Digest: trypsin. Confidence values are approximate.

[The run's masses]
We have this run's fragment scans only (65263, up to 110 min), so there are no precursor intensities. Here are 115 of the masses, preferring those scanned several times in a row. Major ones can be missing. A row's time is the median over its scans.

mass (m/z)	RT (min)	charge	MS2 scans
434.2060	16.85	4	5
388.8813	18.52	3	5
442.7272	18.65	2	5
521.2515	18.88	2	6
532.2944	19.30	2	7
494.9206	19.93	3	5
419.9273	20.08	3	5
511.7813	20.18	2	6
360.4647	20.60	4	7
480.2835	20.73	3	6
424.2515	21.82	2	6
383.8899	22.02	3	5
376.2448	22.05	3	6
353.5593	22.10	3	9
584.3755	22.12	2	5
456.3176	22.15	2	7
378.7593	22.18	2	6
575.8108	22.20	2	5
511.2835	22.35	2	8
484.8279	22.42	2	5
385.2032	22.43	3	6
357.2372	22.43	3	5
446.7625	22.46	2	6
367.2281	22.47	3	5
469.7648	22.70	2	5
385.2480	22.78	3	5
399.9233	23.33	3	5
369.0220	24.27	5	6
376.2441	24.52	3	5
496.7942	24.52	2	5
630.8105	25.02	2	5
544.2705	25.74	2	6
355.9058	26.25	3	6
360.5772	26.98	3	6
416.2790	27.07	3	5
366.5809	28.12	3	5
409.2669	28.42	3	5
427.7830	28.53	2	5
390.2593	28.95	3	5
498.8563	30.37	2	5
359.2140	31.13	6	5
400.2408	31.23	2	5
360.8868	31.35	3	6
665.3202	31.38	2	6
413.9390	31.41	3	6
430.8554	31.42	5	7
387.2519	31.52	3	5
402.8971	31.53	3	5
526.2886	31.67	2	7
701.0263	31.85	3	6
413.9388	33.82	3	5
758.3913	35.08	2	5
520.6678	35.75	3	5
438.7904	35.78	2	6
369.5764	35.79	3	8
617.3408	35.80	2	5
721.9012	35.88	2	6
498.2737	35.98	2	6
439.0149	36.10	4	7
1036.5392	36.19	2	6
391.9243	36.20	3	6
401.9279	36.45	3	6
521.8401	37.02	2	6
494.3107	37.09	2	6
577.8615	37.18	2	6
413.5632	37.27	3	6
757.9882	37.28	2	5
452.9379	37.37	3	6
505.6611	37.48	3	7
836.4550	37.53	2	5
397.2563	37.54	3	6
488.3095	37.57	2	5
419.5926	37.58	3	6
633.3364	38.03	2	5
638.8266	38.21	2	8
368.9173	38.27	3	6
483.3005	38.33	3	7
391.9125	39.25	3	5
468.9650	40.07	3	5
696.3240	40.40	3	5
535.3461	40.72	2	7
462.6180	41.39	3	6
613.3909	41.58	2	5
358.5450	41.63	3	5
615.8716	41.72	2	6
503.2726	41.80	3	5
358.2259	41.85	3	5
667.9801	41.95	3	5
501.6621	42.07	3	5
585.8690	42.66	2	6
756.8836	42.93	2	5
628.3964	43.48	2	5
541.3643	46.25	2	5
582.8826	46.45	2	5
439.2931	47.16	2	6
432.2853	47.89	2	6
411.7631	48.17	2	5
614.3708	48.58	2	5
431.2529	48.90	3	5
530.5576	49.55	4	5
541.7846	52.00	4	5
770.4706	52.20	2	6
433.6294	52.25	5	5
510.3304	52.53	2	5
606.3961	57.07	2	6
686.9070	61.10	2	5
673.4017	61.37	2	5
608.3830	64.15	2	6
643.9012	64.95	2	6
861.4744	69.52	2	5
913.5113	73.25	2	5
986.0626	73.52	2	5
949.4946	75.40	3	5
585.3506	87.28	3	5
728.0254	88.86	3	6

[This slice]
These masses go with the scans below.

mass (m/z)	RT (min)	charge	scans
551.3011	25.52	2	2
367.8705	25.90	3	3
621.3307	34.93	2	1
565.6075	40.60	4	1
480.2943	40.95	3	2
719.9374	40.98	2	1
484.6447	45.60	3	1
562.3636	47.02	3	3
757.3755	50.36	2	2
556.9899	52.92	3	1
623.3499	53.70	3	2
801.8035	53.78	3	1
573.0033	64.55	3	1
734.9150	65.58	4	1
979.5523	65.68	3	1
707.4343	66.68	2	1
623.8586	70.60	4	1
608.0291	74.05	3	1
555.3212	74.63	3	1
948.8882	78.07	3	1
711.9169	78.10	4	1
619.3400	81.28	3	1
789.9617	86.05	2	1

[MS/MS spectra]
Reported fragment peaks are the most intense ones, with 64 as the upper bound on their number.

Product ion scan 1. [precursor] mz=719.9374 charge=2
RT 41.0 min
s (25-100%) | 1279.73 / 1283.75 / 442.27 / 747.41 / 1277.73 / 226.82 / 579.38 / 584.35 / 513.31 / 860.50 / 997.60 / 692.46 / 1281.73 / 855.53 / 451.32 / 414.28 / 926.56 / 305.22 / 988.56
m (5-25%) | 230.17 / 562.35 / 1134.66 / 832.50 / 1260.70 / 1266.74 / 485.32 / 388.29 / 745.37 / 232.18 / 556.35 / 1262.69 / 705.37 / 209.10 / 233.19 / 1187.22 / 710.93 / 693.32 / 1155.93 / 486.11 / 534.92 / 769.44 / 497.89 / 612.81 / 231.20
Assignment: [TMTpro]-HAAYIQK[TMTpro]
Probability: 99%
Explained peaks:
b1 442.27
b4 747.41
y2 579.38
b3 584.35
b2 513.31
b5 860.50
y6 997.60
y3 692.46
y4 855.53
y1 451.32
a1 414.28
y5 926.56
tag ion 305.22
b6 988.56
y2-NH3 562.35
a5 832.50
a2 485.32
a3 556.35
precursor-H2O++ 710.93

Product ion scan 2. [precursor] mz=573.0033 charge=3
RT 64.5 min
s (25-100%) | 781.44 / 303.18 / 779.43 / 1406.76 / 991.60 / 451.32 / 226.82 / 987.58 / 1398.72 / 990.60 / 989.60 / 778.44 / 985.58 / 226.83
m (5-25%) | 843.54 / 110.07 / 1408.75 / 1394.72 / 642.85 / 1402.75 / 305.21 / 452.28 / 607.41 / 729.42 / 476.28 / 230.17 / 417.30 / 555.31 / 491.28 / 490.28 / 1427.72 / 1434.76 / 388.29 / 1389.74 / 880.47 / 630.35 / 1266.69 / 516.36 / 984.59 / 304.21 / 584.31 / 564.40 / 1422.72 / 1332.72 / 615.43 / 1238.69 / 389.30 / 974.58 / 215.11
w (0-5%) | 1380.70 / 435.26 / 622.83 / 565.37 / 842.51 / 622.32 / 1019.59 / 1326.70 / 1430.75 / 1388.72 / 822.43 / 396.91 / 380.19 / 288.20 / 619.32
Assignment: [TMTpro]-FLREEMGVK[TMTpro]
Probability: 90%
Explained peaks:
y1 451.32
tag ion 305.21
b1 452.28
y3 607.41
b5++ 490.28
b8 1266.69
b7++ 584.31
a8 1238.69
b2 565.37

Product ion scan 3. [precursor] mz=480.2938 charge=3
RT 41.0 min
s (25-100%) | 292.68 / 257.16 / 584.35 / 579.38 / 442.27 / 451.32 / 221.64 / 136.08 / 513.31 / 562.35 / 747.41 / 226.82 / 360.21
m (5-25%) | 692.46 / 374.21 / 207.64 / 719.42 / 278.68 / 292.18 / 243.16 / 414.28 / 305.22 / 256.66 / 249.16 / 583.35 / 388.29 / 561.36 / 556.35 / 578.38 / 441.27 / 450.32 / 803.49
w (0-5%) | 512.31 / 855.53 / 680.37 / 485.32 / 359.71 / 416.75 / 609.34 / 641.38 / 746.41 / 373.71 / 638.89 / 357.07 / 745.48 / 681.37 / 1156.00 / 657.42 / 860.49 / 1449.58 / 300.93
Same neutral mass as scan 1, in a different charge state and at about the same time. Shared peaks include scan 1's b2, b3, b4, b5, y1, y2, y3 and y4.
Assignment: [TMTpro]-HAAYIQK[TMTpro]
Probability: 99%
Explained peaks:
b3++ 292.68
b2++ 257.16
b3 584.35
y2 579.38
b1 442.27
y1 451.32
b1++ 221.64
immonium Y 136.08
b2 513.31
y2-NH3 562.35
b4 747.41
y3 692.46
b4++ 374.21
a4 719.42
a1 414.28
tag ion 305.22
a3 556.35
y4 855.53
a2 485.32
b5 860.49

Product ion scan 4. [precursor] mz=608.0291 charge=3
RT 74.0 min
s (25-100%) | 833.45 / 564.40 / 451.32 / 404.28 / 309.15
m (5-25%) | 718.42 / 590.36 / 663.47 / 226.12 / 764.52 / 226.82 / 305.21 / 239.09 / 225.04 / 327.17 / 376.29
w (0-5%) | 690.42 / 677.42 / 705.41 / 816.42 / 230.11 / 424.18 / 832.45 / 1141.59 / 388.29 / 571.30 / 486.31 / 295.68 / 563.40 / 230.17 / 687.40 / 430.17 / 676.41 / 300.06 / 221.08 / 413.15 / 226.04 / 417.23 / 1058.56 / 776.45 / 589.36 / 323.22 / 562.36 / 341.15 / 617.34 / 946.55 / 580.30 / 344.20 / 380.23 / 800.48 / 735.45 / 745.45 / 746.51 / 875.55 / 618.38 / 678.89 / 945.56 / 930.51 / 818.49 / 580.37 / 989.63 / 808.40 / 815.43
Assignment: [TMTpro]-VWQDPQTVLK[TMTpro]
Probability: 99%
Explained peaks:
b4 833.45
y2 564.40
y1 451.32
b1 404.28
int. PQT-H2O 309.15
b3 718.42
b2 590.36
y3 663.47
int. PQ 226.12
y4 764.52
tag ion 305.21
int. PQT 327.17
a1 376.29
a3 690.42
b4-NH3 816.42
int. QT 230.11
b7-H2O 1141.59
y6-H2O++ 486.31
int. WQD 430.17
b6 1058.56
a2 562.36
int. QDP 341.15
y4-H2O 746.51
y5-NH3 875.55
b5 930.51
y6 989.63

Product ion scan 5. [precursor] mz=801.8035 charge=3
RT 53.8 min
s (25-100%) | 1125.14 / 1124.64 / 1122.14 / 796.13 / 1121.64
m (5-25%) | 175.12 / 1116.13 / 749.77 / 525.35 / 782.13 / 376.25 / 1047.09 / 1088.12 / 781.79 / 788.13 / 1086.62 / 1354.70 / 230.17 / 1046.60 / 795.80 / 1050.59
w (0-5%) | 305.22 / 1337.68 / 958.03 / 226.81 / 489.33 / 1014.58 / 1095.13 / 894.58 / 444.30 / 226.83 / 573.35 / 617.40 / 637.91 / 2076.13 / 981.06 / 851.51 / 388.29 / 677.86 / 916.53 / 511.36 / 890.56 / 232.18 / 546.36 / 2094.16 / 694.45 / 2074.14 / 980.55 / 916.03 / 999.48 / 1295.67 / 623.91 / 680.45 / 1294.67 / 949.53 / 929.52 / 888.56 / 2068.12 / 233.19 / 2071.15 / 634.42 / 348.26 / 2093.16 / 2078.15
Assignment: [TMTpro]-ALGAK[TMTpro]PQINAEEEIRR
Probability: 99%
Explained peaks:
precursor-NH3+++ 796.13
y1 175.12
b5++ 525.35
b1 376.25
y11 1354.70
precursor-H2O+++ 795.80
tag ion 305.22
y11-NH3 1337.68
y14++ 958.03
b2 489.33
y15++ 1014.58
y3 444.30
y4 573.35
b4 617.40
b7++ 637.91
b13++ M+1 981.06
b11++ 851.51
y11++ 677.86
b12++ M+1 916.53
b3 546.36
b8++ 694.45
b13++ 980.55
b12++ 916.03
y8-NH3 999.48
y14-NH3++ 949.53
y13++ 929.52
a1 348.26

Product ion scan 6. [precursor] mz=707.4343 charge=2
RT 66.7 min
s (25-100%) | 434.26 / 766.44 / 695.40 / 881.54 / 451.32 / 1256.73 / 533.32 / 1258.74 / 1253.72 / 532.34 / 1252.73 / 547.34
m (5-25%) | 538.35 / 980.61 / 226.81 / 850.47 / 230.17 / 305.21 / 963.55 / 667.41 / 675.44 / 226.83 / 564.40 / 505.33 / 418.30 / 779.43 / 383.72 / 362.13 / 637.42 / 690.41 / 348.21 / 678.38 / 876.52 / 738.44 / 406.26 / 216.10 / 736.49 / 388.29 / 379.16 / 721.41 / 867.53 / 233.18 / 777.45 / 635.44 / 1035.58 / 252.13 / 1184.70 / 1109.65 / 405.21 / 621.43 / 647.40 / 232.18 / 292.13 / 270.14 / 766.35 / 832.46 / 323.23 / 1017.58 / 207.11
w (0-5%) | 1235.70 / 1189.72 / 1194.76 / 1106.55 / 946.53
Assignment: [TMTpro]-EIMTAIK[TMTpro]
Probability: 99%
Explained peaks:
b1 434.26
y1 451.32
b2 547.34
y6 980.61
b5 850.47
tag ion 305.21
b6 963.55
y2 564.40
b4 779.43
b3 678.38
a1 406.26
y4 736.49
y5 867.53
y3 635.44
b5-H2O 832.46

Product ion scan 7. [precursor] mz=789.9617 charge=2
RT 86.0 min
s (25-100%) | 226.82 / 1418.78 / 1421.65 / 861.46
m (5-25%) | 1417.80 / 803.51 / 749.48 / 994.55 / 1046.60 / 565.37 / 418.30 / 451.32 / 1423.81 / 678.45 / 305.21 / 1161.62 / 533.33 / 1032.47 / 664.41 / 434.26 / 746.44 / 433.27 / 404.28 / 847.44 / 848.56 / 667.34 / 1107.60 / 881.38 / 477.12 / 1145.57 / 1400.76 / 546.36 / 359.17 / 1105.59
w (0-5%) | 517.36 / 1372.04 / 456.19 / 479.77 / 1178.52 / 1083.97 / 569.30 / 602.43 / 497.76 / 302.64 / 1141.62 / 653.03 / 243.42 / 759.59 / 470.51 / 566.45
Assignment: [TMTpro]-IDQDAFLLIAR
Probability: 80%
Explained peaks:
y7 803.51
y9 1046.60
b1 418.30
tag ion 305.21
y10 1161.62
b2 533.33
b5 847.44
b7 1107.60
Probable co-eluting peptide: [TMTpro]-QLAEDPFNNWVALNK[TMTpro], charge 3, m/z 789.77; its peaks: y1 451.32, b2 546.36, y2 565.37, y3 678.45, b4 746.44, y4 749.48, b5 861.46

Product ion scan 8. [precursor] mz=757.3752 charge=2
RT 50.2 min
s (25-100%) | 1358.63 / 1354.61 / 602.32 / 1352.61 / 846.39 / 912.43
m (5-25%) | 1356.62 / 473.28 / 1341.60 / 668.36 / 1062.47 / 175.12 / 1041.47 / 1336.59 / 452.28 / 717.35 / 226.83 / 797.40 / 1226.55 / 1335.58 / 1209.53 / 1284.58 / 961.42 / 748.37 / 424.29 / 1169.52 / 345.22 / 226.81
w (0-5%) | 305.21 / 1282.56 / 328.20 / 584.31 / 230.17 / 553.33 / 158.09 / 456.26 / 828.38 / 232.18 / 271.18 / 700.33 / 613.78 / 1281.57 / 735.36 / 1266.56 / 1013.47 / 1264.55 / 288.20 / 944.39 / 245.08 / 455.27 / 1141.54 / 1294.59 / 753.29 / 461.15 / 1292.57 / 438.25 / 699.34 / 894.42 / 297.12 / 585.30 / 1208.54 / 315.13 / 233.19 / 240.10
Assignment: [TMTpro]-FTDEDEQGLR
Probability: 99%
Explained peaks:
y5 602.32
y7 846.39
b5 912.43
y4 473.28
b3 668.36
y9 1062.47
y1 175.12
b6 1041.47
b1 452.28
y6 717.35
b4 797.40
b8 1226.55
y8 961.42
precursor-H2O++ 748.37
a1 424.29
b7 1169.52
y3 345.22
tag ion 305.21
y3-NH3 328.20
y5-H2O 584.31
b2 553.33
y1-NH3 158.09
y4-NH3 456.26
y7-H2O 828.38
y2-NH3 271.18
y6-NH3 700.33
a6 1013.47
y2 288.20
y8-NH3 944.39
int. DE 245.08
y4-H2O 455.27
a7 1141.54
int. TDED 461.15
y6-H2O 699.34
b5-H2O 894.42
int. EQG-H2O 297.12
y5-NH3 585.30
b8-H2O 1208.54
int. EQG 315.13

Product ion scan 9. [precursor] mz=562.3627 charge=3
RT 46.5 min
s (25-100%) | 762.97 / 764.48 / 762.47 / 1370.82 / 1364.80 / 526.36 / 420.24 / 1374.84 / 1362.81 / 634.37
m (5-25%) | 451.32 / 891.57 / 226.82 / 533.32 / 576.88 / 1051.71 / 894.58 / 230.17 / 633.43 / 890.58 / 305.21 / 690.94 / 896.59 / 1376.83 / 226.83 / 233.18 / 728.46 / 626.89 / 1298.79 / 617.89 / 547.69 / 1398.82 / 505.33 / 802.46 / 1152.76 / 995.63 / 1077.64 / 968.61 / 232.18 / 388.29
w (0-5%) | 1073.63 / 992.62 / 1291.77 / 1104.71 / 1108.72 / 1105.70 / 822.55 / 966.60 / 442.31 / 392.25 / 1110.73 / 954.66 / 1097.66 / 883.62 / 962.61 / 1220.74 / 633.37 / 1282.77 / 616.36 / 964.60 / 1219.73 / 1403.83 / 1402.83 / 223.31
Assignment: [TMTpro]-DITPAK[TMTpro]K[TMTpro]
Probability: 99%
Explained peaks:
y4++ 526.36
b1 420.24
b3 634.37
y1 451.32
b2 533.32
y5++ 576.88
y4 1051.71
y6++ 633.43
tag ion 305.21
b6++ 617.89
a2 505.33
b5 802.46
y5 1152.76
y2++ 442.31
a1 392.25
y3 954.66
y2 883.62
b3-H2O 616.36

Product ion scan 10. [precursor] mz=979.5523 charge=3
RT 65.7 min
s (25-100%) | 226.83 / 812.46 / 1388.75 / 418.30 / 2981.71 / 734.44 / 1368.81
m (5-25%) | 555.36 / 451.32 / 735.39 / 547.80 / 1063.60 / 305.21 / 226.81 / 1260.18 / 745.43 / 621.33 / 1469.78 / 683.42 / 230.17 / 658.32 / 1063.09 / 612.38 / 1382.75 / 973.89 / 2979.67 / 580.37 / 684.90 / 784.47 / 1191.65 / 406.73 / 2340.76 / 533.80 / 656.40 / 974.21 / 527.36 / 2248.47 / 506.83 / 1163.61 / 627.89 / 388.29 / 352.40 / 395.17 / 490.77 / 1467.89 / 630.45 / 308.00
Assignment: [TMTpro]-LHGAEPANFLDVGGGANK[TMTpro]EK[TMTpro]
Probability: 99%
Explained peaks:
b5 812.46
b1 418.30
y9++ 734.44
y8 1368.81
b2 555.36
y1 451.32
b11++ 735.39
b8++ 547.80
y15++ M+1 1063.60
tag ion 305.21
y19++ 1260.18
b9++ 621.33
b11 1469.78
b4 683.42
int. PANFLD 658.32
y15++ 1063.09
b3 612.38
precursor-NH3+++ 973.89
y2 580.37
y8++ 684.90
a5 784.47
y18++ 1191.65
b5++ 406.73
y7++ 656.40
a2 527.36
y3++ 506.83
y6++ 627.89
int. HGAE 395.17
b7++ 490.77
y9 1467.89

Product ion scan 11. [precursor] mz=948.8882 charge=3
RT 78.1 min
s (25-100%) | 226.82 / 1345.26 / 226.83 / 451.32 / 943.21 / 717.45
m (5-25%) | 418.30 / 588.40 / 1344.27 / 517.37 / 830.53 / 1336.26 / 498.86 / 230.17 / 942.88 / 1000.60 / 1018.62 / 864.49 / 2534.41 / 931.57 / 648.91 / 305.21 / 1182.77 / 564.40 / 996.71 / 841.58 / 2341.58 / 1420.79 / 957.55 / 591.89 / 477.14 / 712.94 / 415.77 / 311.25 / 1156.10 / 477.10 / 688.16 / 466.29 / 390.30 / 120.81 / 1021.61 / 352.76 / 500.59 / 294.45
Assignment: [TMTpro]-LVAEITSVSSQ[Deamidated]QNADK[TMTpro]LK[TMTpro]
Probability: 90%
Explained peaks:
y1 451.32
precursor-NH3+++ 943.21
b4 717.45
b1 418.30
b3 588.40
b2 517.37
b5 830.53
y3++ 498.86
precursor-H2O+++ 942.88
b7-H2O 1000.60
b7 1018.62
y10++ 864.49
b6 931.57
y6++ 648.91
tag ion 305.21
y5 1182.77
y2 564.40
y3 996.71
b11 1420.79
y12++ 957.55
y5++ 591.89
y7++ 712.94
a1 390.30

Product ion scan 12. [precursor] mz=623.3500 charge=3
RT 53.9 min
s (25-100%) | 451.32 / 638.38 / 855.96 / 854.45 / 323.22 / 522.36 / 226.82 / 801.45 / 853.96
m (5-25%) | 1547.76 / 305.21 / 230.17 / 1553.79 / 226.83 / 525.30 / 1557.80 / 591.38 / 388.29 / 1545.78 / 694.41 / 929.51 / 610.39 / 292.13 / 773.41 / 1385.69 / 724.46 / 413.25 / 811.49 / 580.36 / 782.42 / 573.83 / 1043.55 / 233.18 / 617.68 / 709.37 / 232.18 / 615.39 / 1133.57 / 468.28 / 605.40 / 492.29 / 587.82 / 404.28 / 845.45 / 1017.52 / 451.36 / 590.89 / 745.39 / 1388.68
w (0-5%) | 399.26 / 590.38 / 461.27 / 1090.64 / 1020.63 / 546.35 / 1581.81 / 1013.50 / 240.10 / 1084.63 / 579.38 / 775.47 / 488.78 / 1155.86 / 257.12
Assignment: [TMTpro]-YGIYQQSTTAK[TMTpro]
Probability: 99%
Explained peaks:
y1 451.32
b3 638.38
y2 522.36
b4 801.45
tag ion 305.21
b2 525.30
b5 929.51
a3 610.39
y4 724.46
y5 811.49
precursor-NH3+++ 617.68
b1 468.28
y3-H2O 605.40
y6-H2O++ 461.27

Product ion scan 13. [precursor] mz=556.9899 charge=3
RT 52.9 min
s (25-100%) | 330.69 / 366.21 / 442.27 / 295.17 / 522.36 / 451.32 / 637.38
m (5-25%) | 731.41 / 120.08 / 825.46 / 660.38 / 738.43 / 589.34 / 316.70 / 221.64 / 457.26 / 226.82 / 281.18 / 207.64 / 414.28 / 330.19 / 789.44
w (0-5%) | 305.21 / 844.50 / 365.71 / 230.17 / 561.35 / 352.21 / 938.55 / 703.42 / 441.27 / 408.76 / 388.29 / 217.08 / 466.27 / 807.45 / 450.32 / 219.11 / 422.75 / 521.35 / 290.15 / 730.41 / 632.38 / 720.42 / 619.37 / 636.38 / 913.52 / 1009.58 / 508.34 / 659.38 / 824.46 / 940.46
Assignment: [TMTpro]-HFAALSTN[Deamidated]AK[TMTpro]
Probability: 99%
Explained peaks:
b3++ 330.69
b4++ 366.21
b1 442.27
b2++ 295.17
y2 522.36
y1 451.32
y3 637.38
b4 731.41
immonium F 120.08
y5 825.46
b3 660.38
y4 738.43
b2 589.34
b1++ 221.64
b6-H2O++ 457.26
a1 414.28
tag ion 305.21
b5 844.50
a2 561.35
y6 938.55
a4 703.42
int. TN[Deamidated] 217.08
b6++ 466.27
y5-H2O 807.45
int. FA 219.11
b5++ 422.75
int. FAA 290.15
a3 632.38
y4-H2O 720.42
y3-H2O 619.37
b6-H2O 913.52
y7 1009.58

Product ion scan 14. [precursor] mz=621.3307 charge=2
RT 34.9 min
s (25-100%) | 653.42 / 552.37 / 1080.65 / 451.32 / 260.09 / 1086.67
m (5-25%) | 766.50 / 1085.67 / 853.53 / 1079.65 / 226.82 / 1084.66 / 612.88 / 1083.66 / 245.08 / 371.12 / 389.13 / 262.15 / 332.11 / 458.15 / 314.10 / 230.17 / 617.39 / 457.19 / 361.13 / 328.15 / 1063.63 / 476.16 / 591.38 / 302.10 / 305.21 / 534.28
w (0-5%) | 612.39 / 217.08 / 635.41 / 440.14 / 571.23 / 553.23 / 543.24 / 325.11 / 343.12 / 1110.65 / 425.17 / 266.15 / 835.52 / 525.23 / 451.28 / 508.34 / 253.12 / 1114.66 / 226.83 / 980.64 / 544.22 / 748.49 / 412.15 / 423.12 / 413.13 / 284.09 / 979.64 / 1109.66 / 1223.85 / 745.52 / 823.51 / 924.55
Assignment: SGDESLTTK[TMTpro]
Probability: 99%
Explained peaks:
y3 653.42
y2 552.37
y1 451.32
b3 260.09
y4 766.50
y5 853.53
int. DE 245.08
b4-H2O 371.12
b4 389.13
int. DES 332.11
b5-H2O 458.15
int. DES-H2O 314.10
a4 361.13
b5 476.16
int. GDE 302.10
tag ion 305.21
int. ES 217.08
y3-H2O 635.41
b6-H2O 571.23
y5-H2O 835.52
y4-H2O 748.49
int. GDE-H2O 284.09

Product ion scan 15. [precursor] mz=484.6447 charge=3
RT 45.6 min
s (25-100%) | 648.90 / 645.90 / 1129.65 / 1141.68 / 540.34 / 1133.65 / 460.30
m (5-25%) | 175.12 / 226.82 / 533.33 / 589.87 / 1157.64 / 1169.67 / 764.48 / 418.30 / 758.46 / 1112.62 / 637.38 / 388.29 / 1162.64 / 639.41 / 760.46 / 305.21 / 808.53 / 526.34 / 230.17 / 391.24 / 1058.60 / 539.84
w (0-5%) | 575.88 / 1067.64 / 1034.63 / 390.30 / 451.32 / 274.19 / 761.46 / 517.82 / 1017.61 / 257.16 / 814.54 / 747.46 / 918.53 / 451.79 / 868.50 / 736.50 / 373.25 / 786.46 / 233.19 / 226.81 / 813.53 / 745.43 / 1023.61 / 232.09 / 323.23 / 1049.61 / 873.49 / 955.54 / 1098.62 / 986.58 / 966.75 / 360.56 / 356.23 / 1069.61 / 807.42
Assignment: [TMTpro]-IDNK[TMTpro]VVR
Probability: 99%
Explained peaks:
b4++ 540.34
y5++ 460.30
y1 175.12
b2 533.33
b5++ 589.87
b1 418.30
b6++ 639.41
tag ion 305.21
y6 1034.63
a1 390.30
y2 274.19
y6++ 517.82
y6-NH3 1017.61
y2-NH3 257.16
y5-NH3++ 451.79
y3 373.25
y3-NH3 356.23

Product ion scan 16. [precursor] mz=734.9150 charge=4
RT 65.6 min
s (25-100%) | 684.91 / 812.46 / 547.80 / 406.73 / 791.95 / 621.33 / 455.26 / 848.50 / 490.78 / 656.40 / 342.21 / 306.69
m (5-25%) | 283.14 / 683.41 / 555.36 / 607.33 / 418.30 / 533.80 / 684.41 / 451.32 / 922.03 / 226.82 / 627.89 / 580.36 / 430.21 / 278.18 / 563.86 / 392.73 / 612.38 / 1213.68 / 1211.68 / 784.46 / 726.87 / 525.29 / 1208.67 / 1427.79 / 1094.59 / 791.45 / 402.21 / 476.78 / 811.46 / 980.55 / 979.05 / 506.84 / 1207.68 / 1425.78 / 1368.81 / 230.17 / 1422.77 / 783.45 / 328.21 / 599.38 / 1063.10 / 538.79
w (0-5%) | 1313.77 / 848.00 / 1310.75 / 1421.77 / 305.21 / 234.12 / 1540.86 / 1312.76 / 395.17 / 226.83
Same neutral mass as scan 10, at another charge and at about the same time. Shared peaks include scan 10's y1, y2, y3++, y6++, y7++, y8, y8++ and y15++.
Assignment: [TMTpro]-LHGAEPANFLDVGGGANK[TMTpro]EK[TMTpro]
Probability: 99%
Explained peaks:
y8++ 684.91
b5 812.46
b8++ 547.80
b5++ 406.73
y10++ 791.95
b9++ 621.33
b6++ 455.26
y11++ 848.50
b7++ 490.78
y7++ 656.40
b4++ 342.21
b3++ 306.69
int. PAN 283.14
b4 683.41
b2 555.36
b1 418.30
y1 451.32
y12++ 922.03
y6++ 627.89
y2 580.36
int. PANF 430.21
b2++ 278.18
y4++ 563.86
b3 612.38
a5 784.46
b11-NH3++ 726.87
b8 1094.59
b7 980.55
y13++ 979.05
y3++ 506.84
y8 1368.81
y10-NH3++ 783.45
y5++ 599.38
y15++ 1063.10
b8-H2O++ 538.79
tag ion 305.21
int. HGAE 395.17

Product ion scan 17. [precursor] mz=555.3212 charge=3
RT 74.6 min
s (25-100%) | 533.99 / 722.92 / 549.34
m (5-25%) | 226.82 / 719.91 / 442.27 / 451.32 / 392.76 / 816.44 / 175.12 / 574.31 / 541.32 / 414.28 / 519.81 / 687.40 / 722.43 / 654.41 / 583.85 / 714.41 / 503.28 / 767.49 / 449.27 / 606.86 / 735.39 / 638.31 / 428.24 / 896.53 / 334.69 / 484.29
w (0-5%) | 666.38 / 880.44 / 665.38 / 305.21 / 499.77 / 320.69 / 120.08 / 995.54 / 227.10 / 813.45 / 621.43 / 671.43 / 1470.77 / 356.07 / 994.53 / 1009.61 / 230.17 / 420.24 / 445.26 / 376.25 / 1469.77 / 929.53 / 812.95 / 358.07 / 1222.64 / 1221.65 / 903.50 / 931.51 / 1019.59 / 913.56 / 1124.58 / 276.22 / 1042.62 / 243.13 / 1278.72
Assignment: [TMTpro]-M[Oxidation]DALELLINRR
Probability: 99%
Explained peaks:
precursor-CH4SO+++ 533.99
y9++ 549.34
y6++ 392.76
b5-CH4SO 816.44
y1 175.12
b3-CH4SO 574.31
y4-NH3 541.32
b4-CH4SO 687.40
y5-NH3 654.41
b2-CH4SO 503.28
y6-NH3 767.49
y10++ 606.86
b3 638.31
y3-NH3 428.24
y7-NH3 896.53
b5 880.44
tag ion 305.21
y5 671.43
y8-NH3 1009.61
y3 445.26
b6-CH4SO 929.53
y7 913.56
b7-CH4SO 1042.62

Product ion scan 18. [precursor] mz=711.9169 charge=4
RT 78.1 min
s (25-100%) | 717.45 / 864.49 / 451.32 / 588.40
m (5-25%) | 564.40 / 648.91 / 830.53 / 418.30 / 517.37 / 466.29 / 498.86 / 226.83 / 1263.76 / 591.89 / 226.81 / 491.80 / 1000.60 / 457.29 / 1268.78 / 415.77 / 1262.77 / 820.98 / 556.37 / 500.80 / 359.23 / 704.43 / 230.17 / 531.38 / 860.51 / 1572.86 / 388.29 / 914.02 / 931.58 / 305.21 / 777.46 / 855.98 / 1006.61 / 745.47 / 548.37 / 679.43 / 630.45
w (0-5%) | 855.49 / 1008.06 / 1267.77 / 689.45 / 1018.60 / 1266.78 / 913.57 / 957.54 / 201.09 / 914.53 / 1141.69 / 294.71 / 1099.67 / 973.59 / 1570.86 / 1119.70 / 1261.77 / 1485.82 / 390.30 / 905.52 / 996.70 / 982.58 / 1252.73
Assignment: [TMTpro]-LVAEITSVSSQQ[Deamidated]NADK[TMTpro]LK[TMTpro]
Probability: 45%
Other contenders: [TMTpro]-LVAEITSVSSQ[Deamidated]QNADK[TMTpro]LK[TMTpro], 35%; [TMTpro]-LVAEITSVSSQQN[Deamidated]ADK[TMTpro]LK[TMTpro], 15%
Explained peaks (top candidate):
b4 717.45
y10++ 864.49
y1 451.32
b3 588.40
y2 564.40
y6++ 648.91
b5 830.53
b1 418.30
b2 517.37
y3++ 498.86
y5++ 591.89
b7-H2O 1000.60
y9++ 820.98
y4++ 556.37
y7-H2O++ 704.43
y11++ 914.02
b6 931.58
tag ion 305.21
y8++ 777.46
y10-NH3++ 855.98
y10-H2O++ 855.49
y13++ 1008.06
a4 689.45
b7 1018.60
b6-H2O 913.57
y12++ 957.54
int. AE 201.09
b8-H2O 1099.67
a1 390.30
y3 996.70

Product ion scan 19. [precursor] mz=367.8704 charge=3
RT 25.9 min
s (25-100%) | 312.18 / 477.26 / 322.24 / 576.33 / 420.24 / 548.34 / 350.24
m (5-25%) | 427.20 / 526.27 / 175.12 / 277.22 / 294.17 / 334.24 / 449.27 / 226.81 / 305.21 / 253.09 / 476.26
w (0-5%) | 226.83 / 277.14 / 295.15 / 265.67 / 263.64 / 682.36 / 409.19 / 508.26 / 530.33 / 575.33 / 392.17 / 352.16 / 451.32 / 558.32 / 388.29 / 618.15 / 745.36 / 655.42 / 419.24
Assignment: [TMTpro]-DGVVDHR
Probability: 99%
Explained peaks:
y2 312.18
b2 477.26
b3 576.33
b1 420.24
a3 548.34
y3 427.20
y4 526.27
y1 175.12
y2-H2O 294.17
a2 449.27
tag ion 305.21
int. DH 253.09
y2-NH3 295.15
y4++ 263.64
y6 682.36
y3-H2O 409.19
y4-H2O 508.26
int. VDH 352.16
b3-H2O 558.32

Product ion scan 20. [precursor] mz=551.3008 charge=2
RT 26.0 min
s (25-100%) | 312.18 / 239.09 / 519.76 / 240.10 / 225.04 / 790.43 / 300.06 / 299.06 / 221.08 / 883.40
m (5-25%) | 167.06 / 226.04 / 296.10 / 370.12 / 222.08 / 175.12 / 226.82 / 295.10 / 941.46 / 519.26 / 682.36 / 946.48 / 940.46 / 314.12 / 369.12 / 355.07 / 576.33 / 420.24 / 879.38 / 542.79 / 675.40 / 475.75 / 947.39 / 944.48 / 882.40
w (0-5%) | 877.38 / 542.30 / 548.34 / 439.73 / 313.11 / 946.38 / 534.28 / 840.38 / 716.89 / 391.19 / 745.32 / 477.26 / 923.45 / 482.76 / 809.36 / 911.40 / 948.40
Same neutral mass as scan 19, in a different charge state and at about the same time. Recurring here: that scan's b1, b2, b3, y1, y2 and y6.
Assignment: [TMTpro]-DGVVDHR
Probability: 98%
Explained peaks:
y2 312.18
b5 790.43
y1 175.12
y6 682.36
b3 576.33
b1 420.24
precursor-NH3++ 542.79
b4 675.40
precursor-H2O++ 542.30
a3 548.34
b2 477.26

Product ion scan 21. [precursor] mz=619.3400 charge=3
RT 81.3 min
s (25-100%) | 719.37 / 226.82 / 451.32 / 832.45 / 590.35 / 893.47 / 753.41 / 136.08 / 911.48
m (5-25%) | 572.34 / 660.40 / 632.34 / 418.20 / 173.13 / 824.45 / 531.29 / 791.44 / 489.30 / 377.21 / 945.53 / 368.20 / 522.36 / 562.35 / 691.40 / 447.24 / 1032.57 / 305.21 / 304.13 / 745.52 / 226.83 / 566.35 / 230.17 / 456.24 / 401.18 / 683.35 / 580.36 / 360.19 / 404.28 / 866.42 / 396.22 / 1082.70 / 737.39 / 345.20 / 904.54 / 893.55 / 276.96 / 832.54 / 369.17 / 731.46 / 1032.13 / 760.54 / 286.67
Assignment: [TMTpro]-PSTYASIISTIQDR
Probability: 99%
Explained peaks:
y6 719.37
y7 832.45
b3 590.35
b6-H2O 893.47
b4 753.41
immonium Y 136.08
b6 911.48
b3-H2O 572.34
y5 632.34
y3 418.20
b5 824.45
y4 531.29
b2 489.30
y8 945.53
a3 562.35
y9 1032.57
tag ion 305.21
y3-NH3 401.18
y6++ 360.19

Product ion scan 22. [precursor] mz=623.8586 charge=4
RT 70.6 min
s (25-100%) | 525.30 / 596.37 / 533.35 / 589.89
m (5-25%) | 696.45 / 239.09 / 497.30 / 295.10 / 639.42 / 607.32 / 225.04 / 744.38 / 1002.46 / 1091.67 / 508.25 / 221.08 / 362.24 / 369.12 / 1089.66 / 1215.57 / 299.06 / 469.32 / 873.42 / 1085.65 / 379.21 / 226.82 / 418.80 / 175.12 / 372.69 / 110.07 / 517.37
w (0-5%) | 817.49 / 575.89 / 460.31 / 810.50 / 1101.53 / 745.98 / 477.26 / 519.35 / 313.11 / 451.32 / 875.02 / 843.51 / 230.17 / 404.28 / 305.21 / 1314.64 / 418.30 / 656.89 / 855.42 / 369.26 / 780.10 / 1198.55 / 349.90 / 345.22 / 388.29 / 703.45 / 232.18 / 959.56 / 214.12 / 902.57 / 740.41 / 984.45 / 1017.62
Assignment: [TMTpro]-K[TMTpro]VTQLVNVEEHVEGFR
Probability: 99%
Explained peaks:
b4++ 533.35
b5++ 589.89
b7++ 696.45
b6++ 639.42
y5 607.32
y6 744.38
y8 1002.46
y4 508.25
y10 1215.57
b3++ 469.32
y7 873.42
y3 379.21
b2++ 418.80
y1 175.12
y6++ 372.69
immonium H 110.07
b3-H2O++ 460.31
b9++ 810.50
y9 1101.53
b8++ 745.98
b10++ 875.02
tag ion 305.21
y11 1314.64
b1++ 369.26
y10-NH3 1198.55
y8-H2O 984.45

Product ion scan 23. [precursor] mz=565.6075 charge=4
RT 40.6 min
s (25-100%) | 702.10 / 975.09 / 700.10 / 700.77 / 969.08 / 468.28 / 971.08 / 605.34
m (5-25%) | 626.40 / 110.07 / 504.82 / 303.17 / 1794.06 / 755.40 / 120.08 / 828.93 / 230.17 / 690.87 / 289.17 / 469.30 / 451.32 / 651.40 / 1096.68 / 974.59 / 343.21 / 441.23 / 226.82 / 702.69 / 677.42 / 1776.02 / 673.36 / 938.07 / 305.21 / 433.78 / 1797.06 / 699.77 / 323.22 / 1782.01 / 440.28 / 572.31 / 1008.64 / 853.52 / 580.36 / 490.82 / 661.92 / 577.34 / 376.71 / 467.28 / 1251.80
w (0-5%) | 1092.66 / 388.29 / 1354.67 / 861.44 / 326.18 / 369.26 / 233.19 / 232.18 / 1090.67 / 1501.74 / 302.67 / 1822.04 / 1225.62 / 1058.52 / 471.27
Assignment: [TMTpro]-K[TMTpro]EAAPAK[TMTpro]AEK[TMTpro]
Probability: 90%
Explained peaks:
y6++ 626.40
b4++ 504.82
b3++ 469.30
y1 451.32
y3 651.40
tag ion 305.21
b2++ 433.78
b4 1008.64
y2 580.36
y7++ 661.92
y6 1251.80
b1++ 369.26

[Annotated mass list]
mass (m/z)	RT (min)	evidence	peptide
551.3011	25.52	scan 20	[TMTpro]-DGVVDHR
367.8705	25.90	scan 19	[TMTpro]-DGVVDHR
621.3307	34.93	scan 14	SGDESLTTK[TMTpro]
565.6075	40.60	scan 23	[TMTpro]-K[TMTpro]EAAPAK[TMTpro]AEK[TMTpro]
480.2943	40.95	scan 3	[TMTpro]-HAAYIQK[TMTpro]
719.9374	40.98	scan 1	[TMTpro]-HAAYIQK[TMTpro]
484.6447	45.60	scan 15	[TMTpro]-IDNK[TMTpro]VVR
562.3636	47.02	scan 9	[TMTpro]-DITPAK[TMTpro]K[TMTpro]
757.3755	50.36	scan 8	[TMTpro]-FTDEDEQGLR
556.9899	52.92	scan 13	[TMTpro]-HFAALSTN[Deamidated]AK[TMTpro]
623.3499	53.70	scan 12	[TMTpro]-YGIYQQSTTAK[TMTpro]
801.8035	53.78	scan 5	[TMTpro]-ALGAK[TMTpro]PQINAEEEIRR
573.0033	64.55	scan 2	[TMTpro]-FLREEMGVK[TMTpro]
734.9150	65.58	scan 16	[TMTpro]-LHGAEPANFLDVGGGANK[TMTpro]EK[TMTpro]
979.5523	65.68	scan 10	[TMTpro]-LHGAEPANFLDVGGGANK[TMTpro]EK[TMTpro]
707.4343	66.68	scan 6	[TMTpro]-EIMTAIK[TMTpro]
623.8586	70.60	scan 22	[TMTpro]-K[TMTpro]VTQLVNVEEHVEGFR
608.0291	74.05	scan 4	[TMTpro]-VWQDPQTVLK[TMTpro]
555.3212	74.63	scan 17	[TMTpro]-M[Oxidation]DALELLINRR
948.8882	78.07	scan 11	[TMTpro]-LVAEITSVSSQ[Deamidated]QNADK[TMTpro]LK[TMTpro]
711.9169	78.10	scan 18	[TMTpro]-LVAEITSVSSQQ[Deamidated]NADK[TMTpro]LK[TMTpro] (site uncertain)
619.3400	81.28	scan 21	[TMTpro]-PSTYASIISTIQDR
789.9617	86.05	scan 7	[TMTpro]-IDQDAFLLIAR (uncertain)